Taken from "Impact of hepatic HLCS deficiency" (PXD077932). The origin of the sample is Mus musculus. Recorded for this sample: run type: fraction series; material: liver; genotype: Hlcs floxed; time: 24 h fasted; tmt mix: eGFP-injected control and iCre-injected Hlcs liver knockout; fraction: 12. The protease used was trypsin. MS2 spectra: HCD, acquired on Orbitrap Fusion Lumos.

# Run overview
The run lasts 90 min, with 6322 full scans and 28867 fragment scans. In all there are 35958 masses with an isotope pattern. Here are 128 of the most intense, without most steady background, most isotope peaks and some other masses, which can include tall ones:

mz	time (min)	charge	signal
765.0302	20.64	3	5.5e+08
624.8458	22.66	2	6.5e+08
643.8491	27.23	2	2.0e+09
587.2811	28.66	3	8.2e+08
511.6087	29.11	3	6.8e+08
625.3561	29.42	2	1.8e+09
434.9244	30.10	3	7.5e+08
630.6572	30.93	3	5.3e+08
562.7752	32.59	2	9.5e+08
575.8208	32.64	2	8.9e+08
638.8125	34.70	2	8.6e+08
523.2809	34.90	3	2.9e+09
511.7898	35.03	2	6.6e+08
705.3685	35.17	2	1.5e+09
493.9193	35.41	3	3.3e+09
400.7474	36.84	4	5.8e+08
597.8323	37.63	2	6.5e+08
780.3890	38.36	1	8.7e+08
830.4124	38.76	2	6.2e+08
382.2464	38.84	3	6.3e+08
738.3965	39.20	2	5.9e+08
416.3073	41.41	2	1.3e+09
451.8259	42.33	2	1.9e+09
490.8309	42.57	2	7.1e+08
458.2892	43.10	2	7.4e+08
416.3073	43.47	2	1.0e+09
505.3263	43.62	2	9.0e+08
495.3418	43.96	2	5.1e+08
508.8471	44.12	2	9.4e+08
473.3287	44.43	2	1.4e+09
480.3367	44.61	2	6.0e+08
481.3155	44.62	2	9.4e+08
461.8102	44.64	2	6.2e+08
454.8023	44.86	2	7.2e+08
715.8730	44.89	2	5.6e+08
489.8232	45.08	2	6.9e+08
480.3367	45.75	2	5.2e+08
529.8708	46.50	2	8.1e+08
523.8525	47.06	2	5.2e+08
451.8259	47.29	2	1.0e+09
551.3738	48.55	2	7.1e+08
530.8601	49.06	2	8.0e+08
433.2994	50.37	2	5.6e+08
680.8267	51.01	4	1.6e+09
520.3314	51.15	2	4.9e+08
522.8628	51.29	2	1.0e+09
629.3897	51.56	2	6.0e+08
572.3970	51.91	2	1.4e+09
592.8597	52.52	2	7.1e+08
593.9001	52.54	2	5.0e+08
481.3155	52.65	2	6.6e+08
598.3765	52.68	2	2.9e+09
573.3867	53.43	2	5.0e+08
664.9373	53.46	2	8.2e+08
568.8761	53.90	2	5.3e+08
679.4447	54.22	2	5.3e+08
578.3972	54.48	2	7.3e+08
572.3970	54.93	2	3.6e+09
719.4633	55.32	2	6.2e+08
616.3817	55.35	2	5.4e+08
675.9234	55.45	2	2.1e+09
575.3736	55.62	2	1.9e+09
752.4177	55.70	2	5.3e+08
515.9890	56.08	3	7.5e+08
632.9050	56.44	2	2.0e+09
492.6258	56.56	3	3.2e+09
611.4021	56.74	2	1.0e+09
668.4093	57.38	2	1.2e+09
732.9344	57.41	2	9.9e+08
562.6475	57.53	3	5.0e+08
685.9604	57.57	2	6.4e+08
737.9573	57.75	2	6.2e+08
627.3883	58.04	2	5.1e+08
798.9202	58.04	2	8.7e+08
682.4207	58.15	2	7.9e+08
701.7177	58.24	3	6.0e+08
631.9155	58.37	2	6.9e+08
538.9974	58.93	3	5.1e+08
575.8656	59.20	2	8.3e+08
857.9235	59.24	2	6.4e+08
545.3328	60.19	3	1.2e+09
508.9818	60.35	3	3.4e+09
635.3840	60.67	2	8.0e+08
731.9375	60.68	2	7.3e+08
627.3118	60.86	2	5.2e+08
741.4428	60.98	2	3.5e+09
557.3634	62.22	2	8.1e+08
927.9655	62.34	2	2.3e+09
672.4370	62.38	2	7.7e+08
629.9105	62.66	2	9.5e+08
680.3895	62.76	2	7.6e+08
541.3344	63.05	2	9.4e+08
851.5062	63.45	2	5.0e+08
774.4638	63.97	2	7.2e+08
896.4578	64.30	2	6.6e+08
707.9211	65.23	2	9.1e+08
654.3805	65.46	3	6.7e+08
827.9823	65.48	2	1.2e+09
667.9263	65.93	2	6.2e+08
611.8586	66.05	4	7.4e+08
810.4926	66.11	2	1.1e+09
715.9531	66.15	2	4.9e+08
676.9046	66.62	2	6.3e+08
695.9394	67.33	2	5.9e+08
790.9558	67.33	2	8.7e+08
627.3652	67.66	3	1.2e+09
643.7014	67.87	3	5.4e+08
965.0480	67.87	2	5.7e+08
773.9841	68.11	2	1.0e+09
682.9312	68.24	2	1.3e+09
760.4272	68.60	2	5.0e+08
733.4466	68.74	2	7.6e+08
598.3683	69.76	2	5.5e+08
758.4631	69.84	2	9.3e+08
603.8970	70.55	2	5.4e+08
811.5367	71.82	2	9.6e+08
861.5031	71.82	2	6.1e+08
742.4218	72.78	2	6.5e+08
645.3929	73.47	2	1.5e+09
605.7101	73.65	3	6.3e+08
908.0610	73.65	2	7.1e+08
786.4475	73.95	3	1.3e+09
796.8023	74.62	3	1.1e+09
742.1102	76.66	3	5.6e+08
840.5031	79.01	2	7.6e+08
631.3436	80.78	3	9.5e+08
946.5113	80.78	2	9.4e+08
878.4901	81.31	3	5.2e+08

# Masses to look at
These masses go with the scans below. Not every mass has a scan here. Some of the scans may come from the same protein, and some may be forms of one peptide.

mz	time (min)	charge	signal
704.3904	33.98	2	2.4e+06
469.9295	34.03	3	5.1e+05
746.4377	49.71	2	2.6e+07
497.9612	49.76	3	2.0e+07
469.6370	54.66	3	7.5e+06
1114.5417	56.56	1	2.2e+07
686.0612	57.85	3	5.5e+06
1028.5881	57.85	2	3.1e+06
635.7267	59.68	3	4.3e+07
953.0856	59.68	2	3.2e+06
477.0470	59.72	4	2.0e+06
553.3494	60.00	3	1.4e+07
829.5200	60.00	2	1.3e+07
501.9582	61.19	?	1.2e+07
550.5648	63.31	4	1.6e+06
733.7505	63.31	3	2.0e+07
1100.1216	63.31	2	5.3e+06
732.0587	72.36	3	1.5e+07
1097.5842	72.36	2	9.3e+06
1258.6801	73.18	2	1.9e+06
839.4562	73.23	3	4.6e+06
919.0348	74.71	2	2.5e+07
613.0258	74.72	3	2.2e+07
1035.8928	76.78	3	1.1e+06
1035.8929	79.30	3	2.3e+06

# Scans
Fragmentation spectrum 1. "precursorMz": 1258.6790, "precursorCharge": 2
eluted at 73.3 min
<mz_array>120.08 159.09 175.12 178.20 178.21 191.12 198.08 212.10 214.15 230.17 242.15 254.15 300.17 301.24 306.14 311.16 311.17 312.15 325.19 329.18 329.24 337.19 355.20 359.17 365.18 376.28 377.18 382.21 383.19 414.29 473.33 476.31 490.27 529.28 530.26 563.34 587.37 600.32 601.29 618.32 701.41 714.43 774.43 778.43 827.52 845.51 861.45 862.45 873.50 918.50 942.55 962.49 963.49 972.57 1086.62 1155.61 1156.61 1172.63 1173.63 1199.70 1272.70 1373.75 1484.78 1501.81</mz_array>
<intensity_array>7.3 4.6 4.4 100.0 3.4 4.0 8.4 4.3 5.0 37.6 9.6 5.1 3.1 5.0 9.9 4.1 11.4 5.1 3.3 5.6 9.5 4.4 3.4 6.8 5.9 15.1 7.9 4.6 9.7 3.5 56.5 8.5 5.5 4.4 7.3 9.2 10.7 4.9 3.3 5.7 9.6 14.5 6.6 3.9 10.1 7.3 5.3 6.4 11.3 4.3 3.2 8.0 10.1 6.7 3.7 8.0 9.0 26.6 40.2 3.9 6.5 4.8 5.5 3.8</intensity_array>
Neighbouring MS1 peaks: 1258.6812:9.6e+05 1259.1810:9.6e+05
Candidates, best first:
1. QLSAFAIWVQTVPLTC(+57.02)NNPK(+229.16) (99%)
Protein: Murinoglobulin-1 (Mug1, P28665)
What each peak is: 376.28 (y1) | 473.33 (y2) | 587.37 (y3) | 701.41 (y4) | 861.45 (y5) | 962.49 (y6) | 1172.63 (y8) | 242.15 (b2) | 329.18 (b3) | 618.32 (b6) | 1155.61 (y8-NH3) | 311.17 (b3-H2O) | 312.15 (b3-NH3) | 382.21 (b4-H2O) | 383.19 (b4-NH3) | 529.28 (b5-H2O) | 530.26 (b5-NH3) | 600.32 (b6-H2O) | 601.29 (b6-NH3) | 214.15 (a2) | 306.14 (internal-SAF) | 377.18 (internal-SAFA) | 120.08 (immonium F) | 159.09 (immonium W) | 230.17 (tag ion) | 1156.61 (y8-NH3+i)

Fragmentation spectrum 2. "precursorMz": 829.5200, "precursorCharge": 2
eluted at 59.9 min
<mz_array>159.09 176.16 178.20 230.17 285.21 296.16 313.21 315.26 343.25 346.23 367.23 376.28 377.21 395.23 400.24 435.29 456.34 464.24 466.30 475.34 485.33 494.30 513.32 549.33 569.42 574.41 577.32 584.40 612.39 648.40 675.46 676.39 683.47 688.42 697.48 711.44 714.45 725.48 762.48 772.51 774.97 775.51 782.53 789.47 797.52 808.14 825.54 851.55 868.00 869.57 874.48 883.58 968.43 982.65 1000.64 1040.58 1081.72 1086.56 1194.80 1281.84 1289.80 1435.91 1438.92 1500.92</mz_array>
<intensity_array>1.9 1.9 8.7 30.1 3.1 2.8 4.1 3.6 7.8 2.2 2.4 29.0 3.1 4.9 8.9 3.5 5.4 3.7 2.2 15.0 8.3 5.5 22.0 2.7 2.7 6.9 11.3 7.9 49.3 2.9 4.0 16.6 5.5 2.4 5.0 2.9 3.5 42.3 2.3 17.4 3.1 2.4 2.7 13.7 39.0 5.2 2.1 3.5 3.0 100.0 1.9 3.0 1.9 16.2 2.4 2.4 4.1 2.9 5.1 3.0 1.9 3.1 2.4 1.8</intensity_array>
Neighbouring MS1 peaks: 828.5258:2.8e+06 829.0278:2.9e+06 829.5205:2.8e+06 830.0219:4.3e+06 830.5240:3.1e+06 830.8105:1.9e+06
Candidates, best first:
1. (+229.16)-M(+15.99)SLVLPPTVVK(+229.16) (99%)
Protein: Murinoglobulin-1 (Mug1, P28665) (or a close relative)
What each peak is: 376.28 (y1) | 475.34 (y2) | 574.41 (y3) | 675.46 (y4) | 772.51 (y5) | 869.57 (y6) | 435.29 (y6²⁺) | 982.65 (y7) | 1081.72 (y8) | 1194.80 (y9) | 1281.84 (y10) | 377.21 (b1) | 464.24 (b2) | 577.32 (b3) | 676.39 (b4) | 789.47 (b5) | 851.55 (y6-H2O) | 400.24 (b2-CH4SO) | 513.32 (b3-CH4SO) | 612.39 (b4-CH4SO) | 725.48 (b5-CH4SO) | 549.33 (a3) | 648.40 (a4) | 797.52 (precursor-CH4SO²⁺) | 296.16 (internal-PPT) | 395.23 (internal-PPTV) | 494.30 (internal-PPTVV) | 230.17 (tag ion)

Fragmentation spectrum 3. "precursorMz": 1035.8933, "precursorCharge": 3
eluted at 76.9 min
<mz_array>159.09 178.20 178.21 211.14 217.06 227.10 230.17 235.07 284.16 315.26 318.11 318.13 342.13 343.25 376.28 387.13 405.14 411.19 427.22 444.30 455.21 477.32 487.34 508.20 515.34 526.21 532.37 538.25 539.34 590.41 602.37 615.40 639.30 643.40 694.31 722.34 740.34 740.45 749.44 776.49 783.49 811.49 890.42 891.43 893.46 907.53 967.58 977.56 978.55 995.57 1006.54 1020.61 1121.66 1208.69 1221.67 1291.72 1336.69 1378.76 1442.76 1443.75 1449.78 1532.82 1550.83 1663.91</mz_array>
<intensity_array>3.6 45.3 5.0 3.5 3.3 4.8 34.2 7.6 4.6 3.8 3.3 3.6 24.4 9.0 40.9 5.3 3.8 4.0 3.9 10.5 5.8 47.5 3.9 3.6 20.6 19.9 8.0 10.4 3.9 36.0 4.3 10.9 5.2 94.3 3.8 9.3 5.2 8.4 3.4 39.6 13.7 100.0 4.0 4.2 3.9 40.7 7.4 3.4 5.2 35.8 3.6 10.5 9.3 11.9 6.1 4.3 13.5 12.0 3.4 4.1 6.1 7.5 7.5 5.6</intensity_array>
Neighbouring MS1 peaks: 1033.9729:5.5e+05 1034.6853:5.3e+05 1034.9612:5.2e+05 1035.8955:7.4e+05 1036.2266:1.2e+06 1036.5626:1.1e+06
Candidates, best first:
1. (+229.16)-LTAQPAPSPEDLTLSM(+15.99)STIMWLTK(+229.16) (99%)
Protein: Murinoglobulin-1 (Mug1, P28665)
What each peak is: 376.28 (y1) | 477.32 (y2) | 590.41 (y3) | 776.49 (y4) | 907.53 (y5) | 1020.61 (y6) | 1121.66 (y7) | 1208.69 (y8) | 1442.76 (y10) | 343.25 (b1) | 444.30 (b2) | 515.34 (b3) | 643.40 (b4) | 740.45 (b5) | 811.49 (b6) | 995.57 (b8) | 1221.67 (b10) | 1336.69 (b11) | 1449.78 (b12) | 1550.83 (b13) | 1663.91 (b14) | 1291.72 (y9-CH4SO) | 1378.76 (y10-CH4SO) | 977.56 (b8-H2O) | 978.55 (b8-NH3) | 1532.82 (b13-H2O) | 315.26 (a1) | 487.34 (a3) | 615.40 (a4) | 783.49 (a6) | 967.58 (a8) | 217.06 (internal-SM(+15.99)-H2O) | 227.10 (internal-PE) | 235.07 (internal-SM(+15.99)) | 318.13 (internal-MW) | 342.13 (internal-PED) | 411.19 (internal-PSPE) | 455.21 (internal-PEDL) | 526.21 (internal-PSPED) | 639.30 (internal-PSPEDL) | 159.09 (immonium W) | 230.17 (tag ion) | 1443.75 (y10+i)

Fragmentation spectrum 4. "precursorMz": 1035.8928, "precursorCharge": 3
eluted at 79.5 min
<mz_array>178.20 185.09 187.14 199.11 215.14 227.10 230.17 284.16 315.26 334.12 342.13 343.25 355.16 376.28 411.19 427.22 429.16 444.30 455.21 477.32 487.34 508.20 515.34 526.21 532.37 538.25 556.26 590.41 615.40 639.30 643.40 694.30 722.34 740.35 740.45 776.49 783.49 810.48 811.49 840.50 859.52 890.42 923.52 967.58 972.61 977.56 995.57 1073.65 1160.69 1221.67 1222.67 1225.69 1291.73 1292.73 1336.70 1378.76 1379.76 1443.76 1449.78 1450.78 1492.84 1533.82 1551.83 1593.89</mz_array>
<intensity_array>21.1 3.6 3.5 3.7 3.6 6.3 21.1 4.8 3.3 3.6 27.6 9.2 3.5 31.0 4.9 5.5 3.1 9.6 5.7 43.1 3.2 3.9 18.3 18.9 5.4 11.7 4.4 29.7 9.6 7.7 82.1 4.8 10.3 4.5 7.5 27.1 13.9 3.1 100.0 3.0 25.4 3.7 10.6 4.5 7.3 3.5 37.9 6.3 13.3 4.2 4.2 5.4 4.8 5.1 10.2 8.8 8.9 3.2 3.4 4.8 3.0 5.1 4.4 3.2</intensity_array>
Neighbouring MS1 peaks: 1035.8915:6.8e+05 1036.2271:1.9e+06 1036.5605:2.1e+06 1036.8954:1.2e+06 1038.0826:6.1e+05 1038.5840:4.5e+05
The same precursor as scan 3, but 3 min later. A modification may sit on another residue here, which would move the fragments between the two sites. Recurring here: that scan's b8, b10, b11, b12, y1, y2, y3 and y4.
Candidates, best first:
1. (+229.16)-LTAQPAPSPEDLTLSMSTIM(+15.99)WLTK(+229.16) (98%)
Protein: Murinoglobulin-1 (Mug1, P28665)
What each peak is: 376.28 (y1) | 477.32 (y2) | 590.41 (y3) | 776.49 (y4) | 923.52 (y5) | 343.25 (b1) | 444.30 (b2) | 515.34 (b3) | 643.40 (b4) | 740.45 (b5) | 811.49 (b6) | 995.57 (b8) | 1221.67 (b10) | 1336.70 (b11) | 1449.78 (b12) | 859.52 (y5-CH4SO) | 972.61 (y6-CH4SO) | 1073.65 (y7-CH4SO) | 1160.69 (y8-CH4SO) | 1291.73 (y9-CH4SO) | 1378.76 (y10-CH4SO) | 977.56 (b8-H2O) | 315.26 (a1) | 487.34 (a3) | 615.40 (a4) | 783.49 (a6) | 967.58 (a8) | 185.09 (internal-PS) | 187.14 (internal-LT-CO) | 199.11 (internal-PE-CO) | 215.14 (internal-LT) | 227.10 (internal-PE) | 334.12 (internal-M(+15.99)W) | 342.13 (internal-PED) | 411.19 (internal-PSPE) | 429.16 (internal-SPED) | 455.21 (internal-PEDL) | 526.21 (internal-PSPED) | 556.26 (internal-PEDLT) | 639.30 (internal-PSPEDL) | 230.17 (tag ion) | 1222.67 (b10+i) | 1292.73 (y9-CH4SO+i) | 1379.76 (y10-CH4SO+i) | 1450.78 (b12+i)

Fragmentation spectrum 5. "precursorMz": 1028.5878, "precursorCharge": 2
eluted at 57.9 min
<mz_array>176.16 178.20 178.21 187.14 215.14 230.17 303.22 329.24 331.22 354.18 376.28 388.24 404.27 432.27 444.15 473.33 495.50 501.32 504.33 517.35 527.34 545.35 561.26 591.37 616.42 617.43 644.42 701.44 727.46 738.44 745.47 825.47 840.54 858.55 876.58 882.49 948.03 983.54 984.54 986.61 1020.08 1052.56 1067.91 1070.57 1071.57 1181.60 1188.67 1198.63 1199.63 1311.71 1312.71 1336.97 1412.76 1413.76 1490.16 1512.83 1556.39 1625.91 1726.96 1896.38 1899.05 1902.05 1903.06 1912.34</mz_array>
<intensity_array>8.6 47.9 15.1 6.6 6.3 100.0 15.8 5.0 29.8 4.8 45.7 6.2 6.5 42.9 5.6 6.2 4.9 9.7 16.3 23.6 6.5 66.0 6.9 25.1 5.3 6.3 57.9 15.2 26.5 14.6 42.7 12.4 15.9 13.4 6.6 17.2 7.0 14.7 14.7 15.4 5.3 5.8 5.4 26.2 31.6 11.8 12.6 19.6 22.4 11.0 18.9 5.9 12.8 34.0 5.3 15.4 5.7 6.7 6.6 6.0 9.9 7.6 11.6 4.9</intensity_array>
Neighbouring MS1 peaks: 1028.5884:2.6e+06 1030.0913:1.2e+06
Candidates, best first:
1. (+229.16)-TTLVTIQSTGSFSQK(+229.16) (99%)
Protein: Murinoglobulin-1 (Mug1, P28665)
What each peak is: 376.28 (y1) | 504.33 (y2) | 591.37 (y3) | 738.44 (y4) | 825.47 (y5) | 882.49 (y6) | 983.54 (y7) | 1070.57 (y8) | 1198.63 (y9) | 1311.71 (y10) | 1412.76 (y11) | 331.22 (b1) | 432.27 (b2) | 545.35 (b3) | 644.42 (b4) | 745.47 (b5) | 858.55 (b6) | 986.61 (b7) | 1052.56 (y8-H2O) | 1181.60 (y9-NH3) | 527.34 (b3-H2O) | 727.46 (b5-H2O) | 840.54 (b6-H2O) | 303.22 (a1) | 404.27 (a2) | 517.35 (a3) | 616.42 (a4) | 1020.08 (precursor-NH3²⁺) | 187.14 (internal-TL-CO) | 215.14 (internal-TL) | 230.17 (tag ion) | 984.54 (y7+i) | 1071.57 (y8+i) | 1199.63 (y9+i)

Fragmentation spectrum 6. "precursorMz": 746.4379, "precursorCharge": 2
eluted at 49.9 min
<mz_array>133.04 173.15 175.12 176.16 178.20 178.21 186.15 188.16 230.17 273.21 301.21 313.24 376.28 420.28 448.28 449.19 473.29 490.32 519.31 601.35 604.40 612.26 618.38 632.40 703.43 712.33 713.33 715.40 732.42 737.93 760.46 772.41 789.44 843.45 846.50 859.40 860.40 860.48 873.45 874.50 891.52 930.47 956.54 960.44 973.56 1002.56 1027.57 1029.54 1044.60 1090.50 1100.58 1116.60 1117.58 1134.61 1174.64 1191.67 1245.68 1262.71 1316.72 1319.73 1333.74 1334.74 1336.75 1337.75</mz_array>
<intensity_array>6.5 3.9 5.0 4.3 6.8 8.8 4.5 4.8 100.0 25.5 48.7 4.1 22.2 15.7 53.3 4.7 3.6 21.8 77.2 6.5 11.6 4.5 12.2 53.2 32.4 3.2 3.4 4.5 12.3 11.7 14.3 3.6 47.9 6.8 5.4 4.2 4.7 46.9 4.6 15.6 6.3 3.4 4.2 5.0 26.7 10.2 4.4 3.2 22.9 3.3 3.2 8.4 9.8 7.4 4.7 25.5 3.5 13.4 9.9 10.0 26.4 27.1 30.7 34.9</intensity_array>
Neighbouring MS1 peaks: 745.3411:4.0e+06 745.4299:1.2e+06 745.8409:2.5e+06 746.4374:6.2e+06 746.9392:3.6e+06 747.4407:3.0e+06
Candidates, best first:
1. (+229.16)-AFALAGNQNK(+229.16) (99%)
Protein: Murinoglobulin-1 (Mug1, P28665)
What each peak is: 376.28 (y1) | 490.32 (y2) | 618.38 (y3) | 732.42 (y4) | 789.44 (y5) | 860.48 (y6) | 973.56 (y7) | 1044.60 (y8) | 1191.67 (y9) | 301.21 (b1) | 448.28 (b2) | 519.31 (b3) | 632.40 (b4) | 703.43 (b5) | 760.46 (b6) | 874.50 (b7) | 1002.56 (b8) | 1116.60 (b9) | 473.29 (y2-NH3) | 601.35 (y3-NH3) | 715.40 (y4-NH3) | 772.41 (y5-NH3) | 843.45 (y6-NH3) | 956.54 (y7-NH3) | 1027.57 (y8-NH3) | 1174.64 (y9-NH3) | 273.21 (a1) | 420.28 (a2) | 604.40 (a4) | 846.50 (a7) | 737.93 (precursor-NH3²⁺) | 230.17 (tag ion)

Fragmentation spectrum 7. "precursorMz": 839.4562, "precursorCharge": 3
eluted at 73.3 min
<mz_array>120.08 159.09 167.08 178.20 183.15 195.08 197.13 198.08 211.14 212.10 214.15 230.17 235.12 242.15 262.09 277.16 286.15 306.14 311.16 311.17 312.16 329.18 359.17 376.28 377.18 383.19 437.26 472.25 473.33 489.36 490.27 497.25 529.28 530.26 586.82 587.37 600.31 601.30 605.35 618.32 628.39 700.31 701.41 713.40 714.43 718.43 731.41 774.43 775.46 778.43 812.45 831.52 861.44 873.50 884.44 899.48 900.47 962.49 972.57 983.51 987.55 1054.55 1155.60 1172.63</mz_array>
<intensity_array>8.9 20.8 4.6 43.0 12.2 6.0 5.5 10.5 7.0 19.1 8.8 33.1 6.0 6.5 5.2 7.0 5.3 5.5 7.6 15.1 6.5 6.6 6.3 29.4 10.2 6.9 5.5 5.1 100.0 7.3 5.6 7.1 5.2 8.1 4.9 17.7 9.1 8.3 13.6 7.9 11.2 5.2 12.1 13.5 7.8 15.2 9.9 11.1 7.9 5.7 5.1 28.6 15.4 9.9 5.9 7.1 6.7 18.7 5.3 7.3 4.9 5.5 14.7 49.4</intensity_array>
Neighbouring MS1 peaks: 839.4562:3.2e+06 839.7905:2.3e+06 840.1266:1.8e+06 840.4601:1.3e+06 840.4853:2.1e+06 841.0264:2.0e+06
The same neutral mass as scan 1, in a different charge state and at about the same time. Shared peaks include that scan's b6, y1, y2, y3, y4, y5, y6 and y8.
Candidates, best first:
1. QLSAFAIWVQTVPLTC(+57.02)NNPK(+229.16) (99%)
Protein: Murinoglobulin-1 (Mug1, P28665)
What each peak is: 376.28 (y1) | 473.33 (y2) | 587.37 (y3) | 701.41 (y4) | 861.44 (y5) | 962.49 (y6) | 1172.63 (y8) | 586.82 (y8²⁺) | 242.15 (b2) | 329.18 (b3) | 618.32 (b6) | 731.41 (b7) | 1155.60 (y8-NH3) | 311.17 (b3-H2O) | 312.16 (b3-NH3) | 383.19 (b4-NH3) | 529.28 (b5-H2O) | 530.26 (b5-NH3) | 600.31 (b6-H2O) | 601.30 (b6-NH3) | 713.40 (b7-H2O) | 899.48 (b8-H2O) | 900.47 (b8-NH3) | 214.15 (a2) | 183.15 (internal-PL-CO) | 197.13 (internal-VP) | 211.14 (internal-PL) | 212.10 (internal-NP) | 262.09 (internal-TC(+57.02)) | 286.15 (internal-WV) | 306.14 (internal-SAF) | 377.18 (internal-SAFA) | 700.31 (internal-PLTC(+57.02)NN) | 120.08 (immonium F) | 159.09 (immonium W) | 230.17 (tag ion)

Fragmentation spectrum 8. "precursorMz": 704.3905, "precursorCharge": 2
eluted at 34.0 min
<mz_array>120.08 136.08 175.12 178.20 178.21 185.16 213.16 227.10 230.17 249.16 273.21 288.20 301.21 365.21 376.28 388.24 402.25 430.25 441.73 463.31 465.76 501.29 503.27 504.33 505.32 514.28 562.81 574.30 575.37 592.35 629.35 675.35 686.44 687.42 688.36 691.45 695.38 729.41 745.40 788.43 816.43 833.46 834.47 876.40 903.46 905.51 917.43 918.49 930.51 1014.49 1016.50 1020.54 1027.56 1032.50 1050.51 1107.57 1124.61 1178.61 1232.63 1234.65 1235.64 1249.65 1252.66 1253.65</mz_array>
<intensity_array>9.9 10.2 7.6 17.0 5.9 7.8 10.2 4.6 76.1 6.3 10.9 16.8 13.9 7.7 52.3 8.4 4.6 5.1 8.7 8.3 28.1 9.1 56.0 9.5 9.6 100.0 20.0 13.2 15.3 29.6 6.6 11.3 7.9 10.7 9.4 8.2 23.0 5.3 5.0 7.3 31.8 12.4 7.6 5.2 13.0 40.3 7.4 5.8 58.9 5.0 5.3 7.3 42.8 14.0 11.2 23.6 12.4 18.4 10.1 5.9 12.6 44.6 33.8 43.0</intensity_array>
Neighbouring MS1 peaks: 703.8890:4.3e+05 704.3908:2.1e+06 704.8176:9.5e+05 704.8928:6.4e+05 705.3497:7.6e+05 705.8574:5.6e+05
Candidates, best first:
1. (+229.16)-ASDAEISEK(+229.16) (99%)
Protein: Murinoglobulin-1 (Mug1, P28665) (or a close relative)
What each peak is: 376.28 (y1) | 505.32 (y2) | 592.35 (y3) | 834.47 (y5) | 905.51 (y6) | 1020.54 (y7) | 1107.57 (y8) | 301.21 (b1) | 388.24 (b2) | 503.27 (b3) | 574.30 (b4) | 816.43 (b6) | 903.46 (b7) | 1032.50 (b8) | 687.42 (y4-H2O) | 1014.49 (b8-H2O) | 273.21 (a1) | 788.43 (a6) | 695.38 (precursor-H2O²⁺) | 230.17 (tag ion)

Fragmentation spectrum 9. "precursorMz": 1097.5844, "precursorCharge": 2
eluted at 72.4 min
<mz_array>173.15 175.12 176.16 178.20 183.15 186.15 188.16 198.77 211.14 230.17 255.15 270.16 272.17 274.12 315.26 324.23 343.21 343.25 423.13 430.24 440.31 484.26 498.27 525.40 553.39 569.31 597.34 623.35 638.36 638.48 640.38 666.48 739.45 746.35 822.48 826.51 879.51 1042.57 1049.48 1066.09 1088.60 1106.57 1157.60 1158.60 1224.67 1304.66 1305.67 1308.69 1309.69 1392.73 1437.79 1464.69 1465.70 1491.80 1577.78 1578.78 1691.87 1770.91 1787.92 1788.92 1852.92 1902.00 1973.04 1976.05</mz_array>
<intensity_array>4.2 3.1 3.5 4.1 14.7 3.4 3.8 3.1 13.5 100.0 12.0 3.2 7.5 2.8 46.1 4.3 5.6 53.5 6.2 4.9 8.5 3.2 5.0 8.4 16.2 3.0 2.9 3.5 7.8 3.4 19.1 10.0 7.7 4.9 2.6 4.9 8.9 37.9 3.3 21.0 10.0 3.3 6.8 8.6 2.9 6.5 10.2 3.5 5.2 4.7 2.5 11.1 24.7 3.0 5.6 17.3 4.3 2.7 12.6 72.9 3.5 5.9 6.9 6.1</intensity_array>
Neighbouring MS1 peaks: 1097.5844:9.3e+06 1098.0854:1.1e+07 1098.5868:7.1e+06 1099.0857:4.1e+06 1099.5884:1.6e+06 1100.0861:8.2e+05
Candidates, best first:
1. (+229.16)-LPIIC(+57.02)FDYGM(+15.99)VPISAPR (99%)
Protein: Murinoglobulin-1 (Mug1, P28665)
What each peak is: 175.12 (y1) | 272.17 (y2) | 343.21 (y3) | 430.24 (y4) | 640.38 (y6) | 739.45 (y7) | 1106.57 (y10) | 343.25 (b1) | 440.31 (b2) | 553.39 (b3) | 666.48 (b4) | 826.51 (b5) | 1088.60 (b7) | 1308.69 (b9) | 255.15 (y2-NH3) | 623.35 (y6-NH3) | 822.48 (y8-CH4SO) | 879.51 (y9-CH4SO) | 1042.57 (y10-CH4SO) | 1157.60 (y11-CH4SO) | 1304.66 (y12-CH4SO) | 1464.69 (y13-CH4SO) | 1577.78 (y14-CH4SO) | 1787.92 (y16-CH4SO) | 315.26 (a1) | 525.40 (a3) | 638.48 (a4) | 324.23 (internal-PII) | 423.13 (internal-C(+57.02)FD) | 484.26 (internal-PIIC(+57.02)) | 746.35 (internal-PIIC(+57.02)FD) | 230.17 (tag ion) | 1158.60 (y11-CH4SO+i) | 1305.67 (y12-CH4SO+i) | 1309.69 (b9+i)

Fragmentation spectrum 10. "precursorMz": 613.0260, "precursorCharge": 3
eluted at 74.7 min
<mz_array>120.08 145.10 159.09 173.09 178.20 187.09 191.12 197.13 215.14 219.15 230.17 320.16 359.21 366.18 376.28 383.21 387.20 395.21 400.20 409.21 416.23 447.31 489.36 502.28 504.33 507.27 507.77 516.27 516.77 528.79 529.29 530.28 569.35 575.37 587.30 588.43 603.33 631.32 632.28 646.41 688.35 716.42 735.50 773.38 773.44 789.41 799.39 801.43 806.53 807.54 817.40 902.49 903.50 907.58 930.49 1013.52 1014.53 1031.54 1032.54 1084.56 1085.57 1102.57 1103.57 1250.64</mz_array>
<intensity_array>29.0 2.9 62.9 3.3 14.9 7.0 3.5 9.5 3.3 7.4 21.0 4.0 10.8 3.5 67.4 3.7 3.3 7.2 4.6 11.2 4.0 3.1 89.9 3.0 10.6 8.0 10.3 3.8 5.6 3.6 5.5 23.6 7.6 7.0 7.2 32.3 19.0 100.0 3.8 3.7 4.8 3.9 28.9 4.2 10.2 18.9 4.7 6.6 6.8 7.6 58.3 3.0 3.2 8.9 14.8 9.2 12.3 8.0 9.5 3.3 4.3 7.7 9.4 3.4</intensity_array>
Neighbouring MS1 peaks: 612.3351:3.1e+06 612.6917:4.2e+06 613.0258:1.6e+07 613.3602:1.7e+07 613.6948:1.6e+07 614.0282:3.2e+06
Candidates, best first:
1. (+229.16)-EGNTWLTAFVLK(+229.16) (99%)
Protein: Murinoglobulin-1 (Mug1, P28665) (or a close relative)
What each peak is: 376.28 (y1) | 489.36 (y2) | 588.43 (y3) | 735.50 (y4) | 806.53 (y5) | 907.58 (y6) | 359.21 (b1) | 416.23 (b2) | 530.28 (b3) | 631.32 (b4) | 817.40 (b5) | 930.49 (b6) | 1031.54 (b7) | 1102.57 (b8) | 799.39 (b5-H2O) | 1013.52 (b7-H2O) | 1084.56 (b8-H2O) | 502.28 (a3) | 603.33 (a4) | 789.41 (a5) | 902.49 (a6) | 145.10 (internal-TA-CO) | 173.09 (internal-TA) | 197.13 (internal-LT-H2O) | 215.14 (internal-LT) | 320.16 (internal-TAF) | 120.08 (immonium F) | 159.09 (immonium W) | 230.17 (tag ion) | 903.50 (a6+i) | 1032.54 (b7+i) | 1085.57 (b8-H2O+i) | 1103.57 (b8+i)

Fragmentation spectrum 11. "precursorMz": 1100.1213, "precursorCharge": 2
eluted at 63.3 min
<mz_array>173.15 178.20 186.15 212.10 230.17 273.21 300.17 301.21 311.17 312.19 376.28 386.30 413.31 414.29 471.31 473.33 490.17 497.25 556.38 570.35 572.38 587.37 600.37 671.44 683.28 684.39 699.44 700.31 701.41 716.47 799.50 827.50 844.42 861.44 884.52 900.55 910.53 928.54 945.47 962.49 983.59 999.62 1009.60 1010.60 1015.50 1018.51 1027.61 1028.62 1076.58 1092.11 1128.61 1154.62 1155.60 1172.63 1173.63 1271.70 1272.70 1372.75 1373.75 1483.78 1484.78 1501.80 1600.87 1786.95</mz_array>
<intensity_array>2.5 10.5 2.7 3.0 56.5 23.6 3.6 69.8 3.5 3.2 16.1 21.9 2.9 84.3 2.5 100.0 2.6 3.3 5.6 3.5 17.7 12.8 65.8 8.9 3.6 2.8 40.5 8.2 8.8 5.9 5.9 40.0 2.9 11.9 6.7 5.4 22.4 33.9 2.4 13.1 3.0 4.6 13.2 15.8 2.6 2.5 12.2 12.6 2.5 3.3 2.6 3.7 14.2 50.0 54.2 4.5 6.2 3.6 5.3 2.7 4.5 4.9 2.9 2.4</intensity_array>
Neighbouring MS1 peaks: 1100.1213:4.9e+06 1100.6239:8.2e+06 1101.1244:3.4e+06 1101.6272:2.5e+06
Relative to scan 1, this peptide measures about 317.12 Da lighter. The peaks in common include that scan's y1, y2, y3, y4, y5, y6 and y8. Moved by the same mass: that scan's b6 to 301.21 (b1 here).
Candidates, best first:
1. (+229.16)-AIWVQTVPLTC(+57.02)NNPK(+229.16) (99%)
Protein: Murinoglobulin-1 (Mug1, P28665)
What each peak is: 376.28 (y1) | 473.33 (y2) | 587.37 (y3) | 701.41 (y4) | 861.44 (y5) | 962.49 (y6) | 1172.63 (y8) | 1271.70 (y9) | 1372.75 (y10) | 301.21 (b1) | 414.29 (b2) | 600.37 (b3) | 699.44 (b4) | 827.50 (b5) | 928.54 (b6) | 1027.61 (b7) | 570.35 (y3-NH3) | 684.39 (y4-NH3) | 844.42 (y5-NH3) | 945.47 (y6-NH3) | 1154.62 (y8-H2O) | 1155.60 (y8-NH3) | 1483.78 (y11-NH3) | 910.53 (b6-H2O) | 1009.60 (b7-H2O) | 273.21 (a1) | 386.30 (a2) | 572.38 (a3) | 671.44 (a4) | 799.50 (a5) | 900.55 (a6) | 999.62 (a7) | 212.10 (internal-NP) | 300.17 (internal-IW) | 312.19 (internal-PLT) | 490.17 (internal-TC(+57.02)NN) | 700.31 (internal-PLTC(+57.02)NN) | 230.17 (tag ion) | 1010.60 (b7-H2O+i) | 1028.62 (b7+i) | 1173.63 (y8+i) | 1272.70 (y9+i) | 1373.75 (y10+i) | 1484.78 (y11-NH3+i)

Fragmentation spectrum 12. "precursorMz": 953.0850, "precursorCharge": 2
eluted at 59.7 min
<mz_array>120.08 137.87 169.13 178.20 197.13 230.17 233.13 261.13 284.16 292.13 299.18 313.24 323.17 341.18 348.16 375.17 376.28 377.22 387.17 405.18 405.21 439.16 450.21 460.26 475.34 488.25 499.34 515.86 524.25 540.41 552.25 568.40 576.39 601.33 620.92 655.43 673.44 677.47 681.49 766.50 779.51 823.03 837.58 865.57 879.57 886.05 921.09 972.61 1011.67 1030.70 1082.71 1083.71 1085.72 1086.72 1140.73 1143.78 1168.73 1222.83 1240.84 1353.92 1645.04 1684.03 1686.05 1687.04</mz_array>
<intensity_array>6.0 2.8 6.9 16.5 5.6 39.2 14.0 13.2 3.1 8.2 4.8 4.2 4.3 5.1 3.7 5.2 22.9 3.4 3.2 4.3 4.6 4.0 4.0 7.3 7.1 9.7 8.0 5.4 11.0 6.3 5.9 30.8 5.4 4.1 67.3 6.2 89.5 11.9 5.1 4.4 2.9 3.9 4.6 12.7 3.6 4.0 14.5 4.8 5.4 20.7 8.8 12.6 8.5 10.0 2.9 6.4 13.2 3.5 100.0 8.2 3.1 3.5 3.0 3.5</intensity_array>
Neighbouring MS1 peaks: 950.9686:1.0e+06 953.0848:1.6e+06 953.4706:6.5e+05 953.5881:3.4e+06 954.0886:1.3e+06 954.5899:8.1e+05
Candidates, best first:
1. M(+15.99)LSGFIPLK(+229.16)PTVK(+229.16) (99%)
Protein: Murinoglobulin-1 (Mug1, P28665) (or a close relative)
What each peak is: 376.28 (y1) | 475.34 (y2) | 576.39 (y3) | 673.44 (y4) | 1030.70 (y5) | 1143.78 (y6) | 1240.84 (y7) | 620.92 (y7²⁺) | 1353.92 (y8) | 677.47 (y8²⁺) | 779.51 (y10²⁺) | 1645.04 (y11) | 823.03 (y11²⁺) | 879.57 (y12²⁺) | 261.13 (b2) | 348.16 (b3) | 405.18 (b4) | 552.25 (b5) | 655.43 (y4-H2O) | 1222.83 (y7-H2O) | 197.13 (b2-CH4SO) | 284.16 (b3-CH4SO) | 341.18 (b4-CH4SO) | 387.17 (b4-H2O) | 488.25 (b5-CH4SO) | 601.33 (b6-CH4SO) | 1168.73 (b9-CH4SO) | 233.13 (a2) | 524.25 (a5) | 921.09 (precursor-CH4SO²⁺) | 292.13 (internal-SGF) | 405.21 (internal-LSGF) | 568.40 (internal-PLK(+229.16)) | 681.49 (internal-IPLK(+229.16)) | 766.50 (internal-PLK(+229.16)PT) | 865.57 (internal-PLK(+229.16)PTV) | 120.08 (immonium F) | 230.17 (tag ion)

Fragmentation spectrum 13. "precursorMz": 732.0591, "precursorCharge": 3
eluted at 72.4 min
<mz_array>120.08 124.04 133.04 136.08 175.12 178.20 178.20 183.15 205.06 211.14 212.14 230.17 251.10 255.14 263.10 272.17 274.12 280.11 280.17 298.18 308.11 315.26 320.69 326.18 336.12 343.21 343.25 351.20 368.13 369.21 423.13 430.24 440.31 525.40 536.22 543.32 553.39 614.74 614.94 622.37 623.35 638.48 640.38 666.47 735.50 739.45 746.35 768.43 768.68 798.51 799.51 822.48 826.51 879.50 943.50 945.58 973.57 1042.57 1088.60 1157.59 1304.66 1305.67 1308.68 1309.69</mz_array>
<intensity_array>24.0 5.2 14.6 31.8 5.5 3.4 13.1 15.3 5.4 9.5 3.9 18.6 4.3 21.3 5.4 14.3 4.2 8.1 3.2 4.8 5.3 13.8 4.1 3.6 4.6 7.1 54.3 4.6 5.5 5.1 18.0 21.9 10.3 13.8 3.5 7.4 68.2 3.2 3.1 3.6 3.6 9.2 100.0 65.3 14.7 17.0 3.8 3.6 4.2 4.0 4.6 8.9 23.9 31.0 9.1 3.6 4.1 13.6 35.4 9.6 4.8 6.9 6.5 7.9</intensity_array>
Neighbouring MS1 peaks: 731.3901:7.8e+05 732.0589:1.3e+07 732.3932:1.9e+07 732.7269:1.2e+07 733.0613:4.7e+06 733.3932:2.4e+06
The same neutral mass as scan 9, at another charge and at about the same time. The peaks in common include that scan's b7, b9, y1, y2, y3, y4, y6 and y7.
Candidates, best first:
1. (+229.16)-LPIIC(+57.02)FDYGM(+15.99)VPISAPR (99%)
Protein: Murinoglobulin-1 (Mug1, P28665)
What each peak is: 175.12 (y1) | 272.17 (y2) | 343.21 (y3) | 430.24 (y4) | 543.32 (y5) | 640.38 (y6) | 320.69 (y6²⁺) | 739.45 (y7) | 943.50 (y9) | 343.25 (b1) | 440.31 (b2) | 553.39 (b3) | 666.47 (b4) | 826.51 (b5) | 973.57 (b6) | 1088.60 (b7) | 1308.68 (b9) | 255.14 (y2-NH3) | 326.18 (y3-NH3) | 622.37 (y6-H2O) | 623.35 (y6-NH3) | 822.48 (y8-CH4SO) | 879.50 (y9-CH4SO) | 1042.57 (y10-CH4SO) | 1157.59 (y11-CH4SO) | 1304.66 (y12-CH4SO) | 315.26 (a1) | 525.40 (a3) | 638.48 (a4) | 798.51 (a5) | 945.58 (a6) | 183.15 (internal-PI-CO) | 205.06 (internal-GM(+15.99)) | 211.14 (internal-PI) | 263.10 (internal-FD) | 274.12 (internal-IC(+57.02)) | 280.11 (internal-C(+57.02)F-CO) | 280.17 (internal-PIS-H2O) | 298.18 (internal-PIS) | 308.11 (internal-C(+57.02)F) | 336.12 (internal-DYG) | 368.13 (internal-YGM(+15.99)) | 369.21 (internal-PISA) | 423.13 (internal-C(+57.02)FD) | 536.22 (internal-IC(+57.02)FD) | 746.35 (internal-PIIC(+57.02)FD) | 120.08 (immonium F) | 133.04 (immonium C(cam)) | 136.08 (immonium Y) | 230.17 (tag ion) | 1305.67 (y12-CH4SO+i) | 1309.69 (b9+i)

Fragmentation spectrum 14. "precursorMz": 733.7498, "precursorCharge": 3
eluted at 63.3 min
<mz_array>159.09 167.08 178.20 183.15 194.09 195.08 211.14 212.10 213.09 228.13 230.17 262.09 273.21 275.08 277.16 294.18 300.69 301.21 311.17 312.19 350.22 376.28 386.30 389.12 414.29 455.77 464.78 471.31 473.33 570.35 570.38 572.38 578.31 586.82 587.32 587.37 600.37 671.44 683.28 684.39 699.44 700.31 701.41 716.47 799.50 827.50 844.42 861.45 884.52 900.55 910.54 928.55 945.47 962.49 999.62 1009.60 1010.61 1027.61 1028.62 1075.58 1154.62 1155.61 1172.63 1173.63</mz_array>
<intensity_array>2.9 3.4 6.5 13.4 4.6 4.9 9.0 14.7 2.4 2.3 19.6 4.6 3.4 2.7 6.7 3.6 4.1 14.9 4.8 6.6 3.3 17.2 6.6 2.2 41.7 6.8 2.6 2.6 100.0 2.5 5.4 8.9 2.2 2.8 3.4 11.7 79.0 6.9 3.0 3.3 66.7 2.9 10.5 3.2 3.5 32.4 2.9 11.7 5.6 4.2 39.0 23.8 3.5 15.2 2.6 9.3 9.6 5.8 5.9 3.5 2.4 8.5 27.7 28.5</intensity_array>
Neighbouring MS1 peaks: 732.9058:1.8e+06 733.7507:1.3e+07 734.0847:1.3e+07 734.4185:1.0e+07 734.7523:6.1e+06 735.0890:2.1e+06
The same neutral mass as scan 11, at another charge and at about the same time. The peaks in common include scan 11's b7, y1, y2, y3, y4, y5, y6 and y8.
Candidates, best first:
1. (+229.16)-AIWVQTVPLTC(+57.02)NNPK(+229.16) (99%)
Protein: Murinoglobulin-1 (Mug1, P28665)
What each peak is: 376.28 (y1) | 473.33 (y2) | 587.37 (y3) | 701.41 (y4) | 861.45 (y5) | 962.49 (y6) | 1075.58 (y7) | 1172.63 (y8) | 586.82 (y8²⁺) | 301.21 (b1) | 414.29 (b2) | 600.37 (b3) | 699.44 (b4) | 827.50 (b5) | 928.55 (b6) | 1027.61 (b7) | 570.35 (y3-NH3) | 684.39 (y4-NH3) | 844.42 (y5-NH3) | 945.47 (y6-NH3) | 1154.62 (y8-H2O) | 1155.61 (y8-NH3) | 910.54 (b6-H2O) | 1009.60 (b7-H2O) | 273.21 (a1) | 386.30 (a2) | 572.38 (a3) | 671.44 (a4) | 799.50 (a5) | 900.55 (a6) | 999.62 (a7) | 183.15 (internal-PL-CO) | 211.14 (internal-PL) | 212.10 (internal-NP) | 228.13 (internal-VQ) | 262.09 (internal-TC(+57.02)) | 275.08 (internal-C(+57.02)N) | 294.18 (internal-PLT-H2O) | 312.19 (internal-PLT) | 389.12 (internal-C(+57.02)NN) | 700.31 (internal-PLTC(+57.02)NN) | 159.09 (immonium W) | 230.17 (tag ion) | 587.32 (y8²⁺+i) | 1010.61 (b7-H2O+i) | 1028.62 (b7+i) | 1173.63 (y8+i)

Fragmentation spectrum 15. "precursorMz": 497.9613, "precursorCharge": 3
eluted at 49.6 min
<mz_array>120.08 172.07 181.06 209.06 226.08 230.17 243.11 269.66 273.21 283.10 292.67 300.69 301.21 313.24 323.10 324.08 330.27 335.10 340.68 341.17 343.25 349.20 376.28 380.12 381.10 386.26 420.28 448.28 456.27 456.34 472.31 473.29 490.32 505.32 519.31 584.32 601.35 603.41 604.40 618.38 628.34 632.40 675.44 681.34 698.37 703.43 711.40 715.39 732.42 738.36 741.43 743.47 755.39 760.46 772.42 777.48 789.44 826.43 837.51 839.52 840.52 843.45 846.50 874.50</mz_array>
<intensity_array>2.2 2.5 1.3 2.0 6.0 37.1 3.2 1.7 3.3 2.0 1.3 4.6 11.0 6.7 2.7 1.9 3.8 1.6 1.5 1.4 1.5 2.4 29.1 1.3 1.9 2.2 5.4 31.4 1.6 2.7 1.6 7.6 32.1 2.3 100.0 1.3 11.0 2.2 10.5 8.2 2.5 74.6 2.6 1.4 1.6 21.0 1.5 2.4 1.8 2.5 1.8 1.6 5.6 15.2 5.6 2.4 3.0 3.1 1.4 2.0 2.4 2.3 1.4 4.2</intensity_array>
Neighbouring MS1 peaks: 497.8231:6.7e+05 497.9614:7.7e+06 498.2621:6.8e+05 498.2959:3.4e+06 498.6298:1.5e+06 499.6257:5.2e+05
Same neutral mass as scan 6, at another charge and at about the same time. The peaks in common include that scan's b5, b6, b7, y1, y2, y3, y4 and y5.
Candidates, best first:
1. (+229.16)-AFALAGNQNK(+229.16) (99%)
Protein: Murinoglobulin-1 (Mug1, P28665)
What each peak is: 376.28 (y1) | 490.32 (y2) | 618.38 (y3) | 732.42 (y4) | 789.44 (y5) | 301.21 (b1) | 448.28 (b2) | 519.31 (b3) | 632.40 (b4) | 703.43 (b5) | 760.46 (b6) | 874.50 (b7) | 472.31 (y2-H2O) | 473.29 (y2-NH3) | 601.35 (y3-NH3) | 715.39 (y4-NH3) | 772.42 (y5-NH3) | 843.45 (y6-NH3) | 273.21 (a1) | 420.28 (a2) | 604.40 (a4) | 675.44 (a5) | 846.50 (a7) | 172.07 (internal-GN) | 243.11 (internal-NQ) | 120.08 (immonium F) | 230.17 (tag ion)

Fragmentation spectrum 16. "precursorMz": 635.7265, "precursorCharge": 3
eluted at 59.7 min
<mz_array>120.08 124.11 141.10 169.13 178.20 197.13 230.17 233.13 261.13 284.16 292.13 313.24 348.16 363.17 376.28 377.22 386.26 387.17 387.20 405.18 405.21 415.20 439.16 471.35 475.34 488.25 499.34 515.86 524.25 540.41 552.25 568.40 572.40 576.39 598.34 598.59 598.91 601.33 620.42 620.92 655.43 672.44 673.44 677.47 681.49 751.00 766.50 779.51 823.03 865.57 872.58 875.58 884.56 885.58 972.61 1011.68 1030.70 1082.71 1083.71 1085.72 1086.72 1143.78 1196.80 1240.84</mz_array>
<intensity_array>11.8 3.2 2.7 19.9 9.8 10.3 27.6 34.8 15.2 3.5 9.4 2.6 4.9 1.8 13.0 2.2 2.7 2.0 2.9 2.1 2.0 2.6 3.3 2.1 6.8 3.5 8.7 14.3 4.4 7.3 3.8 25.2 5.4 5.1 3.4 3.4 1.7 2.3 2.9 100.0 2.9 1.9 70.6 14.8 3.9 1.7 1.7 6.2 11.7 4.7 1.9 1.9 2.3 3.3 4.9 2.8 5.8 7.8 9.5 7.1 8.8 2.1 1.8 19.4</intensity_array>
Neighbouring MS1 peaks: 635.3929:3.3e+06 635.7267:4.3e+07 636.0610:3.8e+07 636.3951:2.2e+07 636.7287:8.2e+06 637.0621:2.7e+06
Same neutral mass as scan 12, at another charge and at about the same time. Recurring here: that scan's y4, y5, y6, y7, y7²⁺, y8²⁺, y10²⁺ and y11²⁺.
Candidates, best first:
1. M(+15.99)LSGFIPLK(+229.16)PTVK(+229.16) (99%)
Protein: Murinoglobulin-1 (Mug1, P28665) (or a close relative)
What each peak is: 376.28 (y1) | 475.34 (y2) | 576.39 (y3) | 673.44 (y4) | 1030.70 (y5) | 515.86 (y5²⁺) | 1143.78 (y6) | 572.40 (y6²⁺) | 1240.84 (y7) | 620.92 (y7²⁺) | 677.47 (y8²⁺) | 751.00 (y9²⁺) | 779.51 (y10²⁺) | 823.03 (y11²⁺) | 261.13 (b2) | 348.16 (b3) | 405.18 (b4) | 552.25 (b5) | 655.43 (y4-H2O) | 197.13 (b2-CH4SO) | 284.16 (b3-CH4SO) | 387.17 (b4-H2O) | 488.25 (b5-CH4SO) | 601.33 (b6-CH4SO) | 233.13 (a2) | 524.25 (a5) | 292.13 (internal-SGF) | 405.21 (internal-LSGF) | 471.35 (internal-LK(+229.16)) | 568.40 (internal-PLK(+229.16)) | 681.49 (internal-IPLK(+229.16)) | 766.50 (internal-PLK(+229.16)PT) | 865.57 (internal-PLK(+229.16)PTV) | 120.08 (immonium F) | 230.17 (tag ion)

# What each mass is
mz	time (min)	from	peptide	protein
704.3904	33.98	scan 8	(+229.16)-ASDAEISEK(+229.16)	Mug1 (or a close relative)
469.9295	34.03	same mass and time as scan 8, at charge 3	(+229.16)-ASDAEISEK(+229.16)	Mug1 (or a close relative)
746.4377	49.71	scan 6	(+229.16)-AFALAGNQNK(+229.16)	Mug1
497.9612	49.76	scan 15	(+229.16)-AFALAGNQNK(+229.16)	Mug1
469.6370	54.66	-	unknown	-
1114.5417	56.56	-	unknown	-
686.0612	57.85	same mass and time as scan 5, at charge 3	(+229.16)-TTLVTIQSTGSFSQK(+229.16)	Mug1
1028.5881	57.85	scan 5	(+229.16)-TTLVTIQSTGSFSQK(+229.16)	Mug1
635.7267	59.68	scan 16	M(+15.99)LSGFIPLK(+229.16)PTVK(+229.16)	Mug1 (or a close relative)
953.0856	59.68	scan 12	M(+15.99)LSGFIPLK(+229.16)PTVK(+229.16)	Mug1 (or a close relative)
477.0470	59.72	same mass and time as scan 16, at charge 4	M(+15.99)LSGFIPLK(+229.16)PTVK(+229.16)	Mug1 (or a close relative)
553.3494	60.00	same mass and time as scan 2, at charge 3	(+229.16)-M(+15.99)SLVLPPTVVK(+229.16)	Mug1 (or a close relative)
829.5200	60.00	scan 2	(+229.16)-M(+15.99)SLVLPPTVVK(+229.16)	Mug1 (or a close relative)
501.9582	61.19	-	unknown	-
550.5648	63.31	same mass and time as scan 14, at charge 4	(+229.16)-AIWVQTVPLTC(+57.02)NNPK(+229.16)	Mug1
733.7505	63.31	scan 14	(+229.16)-AIWVQTVPLTC(+57.02)NNPK(+229.16)	Mug1
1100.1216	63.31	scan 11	(+229.16)-AIWVQTVPLTC(+57.02)NNPK(+229.16)	Mug1
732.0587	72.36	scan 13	(+229.16)-LPIIC(+57.02)FDYGM(+15.99)VPISAPR	Mug1
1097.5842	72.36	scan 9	(+229.16)-LPIIC(+57.02)FDYGM(+15.99)VPISAPR	Mug1
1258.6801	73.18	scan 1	QLSAFAIWVQTVPLTC(+57.02)NNPK(+229.16)	Mug1
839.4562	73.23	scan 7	QLSAFAIWVQTVPLTC(+57.02)NNPK(+229.16)	Mug1
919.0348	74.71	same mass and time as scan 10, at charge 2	(+229.16)-EGNTWLTAFVLK(+229.16)	Mug1 (or a close relative)
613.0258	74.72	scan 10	(+229.16)-EGNTWLTAFVLK(+229.16)	Mug1 (or a close relative)
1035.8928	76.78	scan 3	(+229.16)-LTAQPAPSPEDLTLSM(+15.99)STIMWLTK(+229.16)	Mug1
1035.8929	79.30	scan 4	(+229.16)-LTAQPAPSPEDLTLSMSTIM(+15.99)WLTK(+229.16)	Mug1

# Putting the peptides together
- Scans 1, 2, 3, 4, 5, 6, 7, 8, 9, 10, 11, 12, 13, 14, 15 and 16: 10 peptides of Murinoglobulin-1 (Mug1, P28665). These scans cover residues 676-692, 924-943, 1038-1049, 1155-1164, 1219-1242, 1277-1291, 1339-1358 and 1387-1399 of its 1476 residues. 4 of the peptides could also come from a close relative.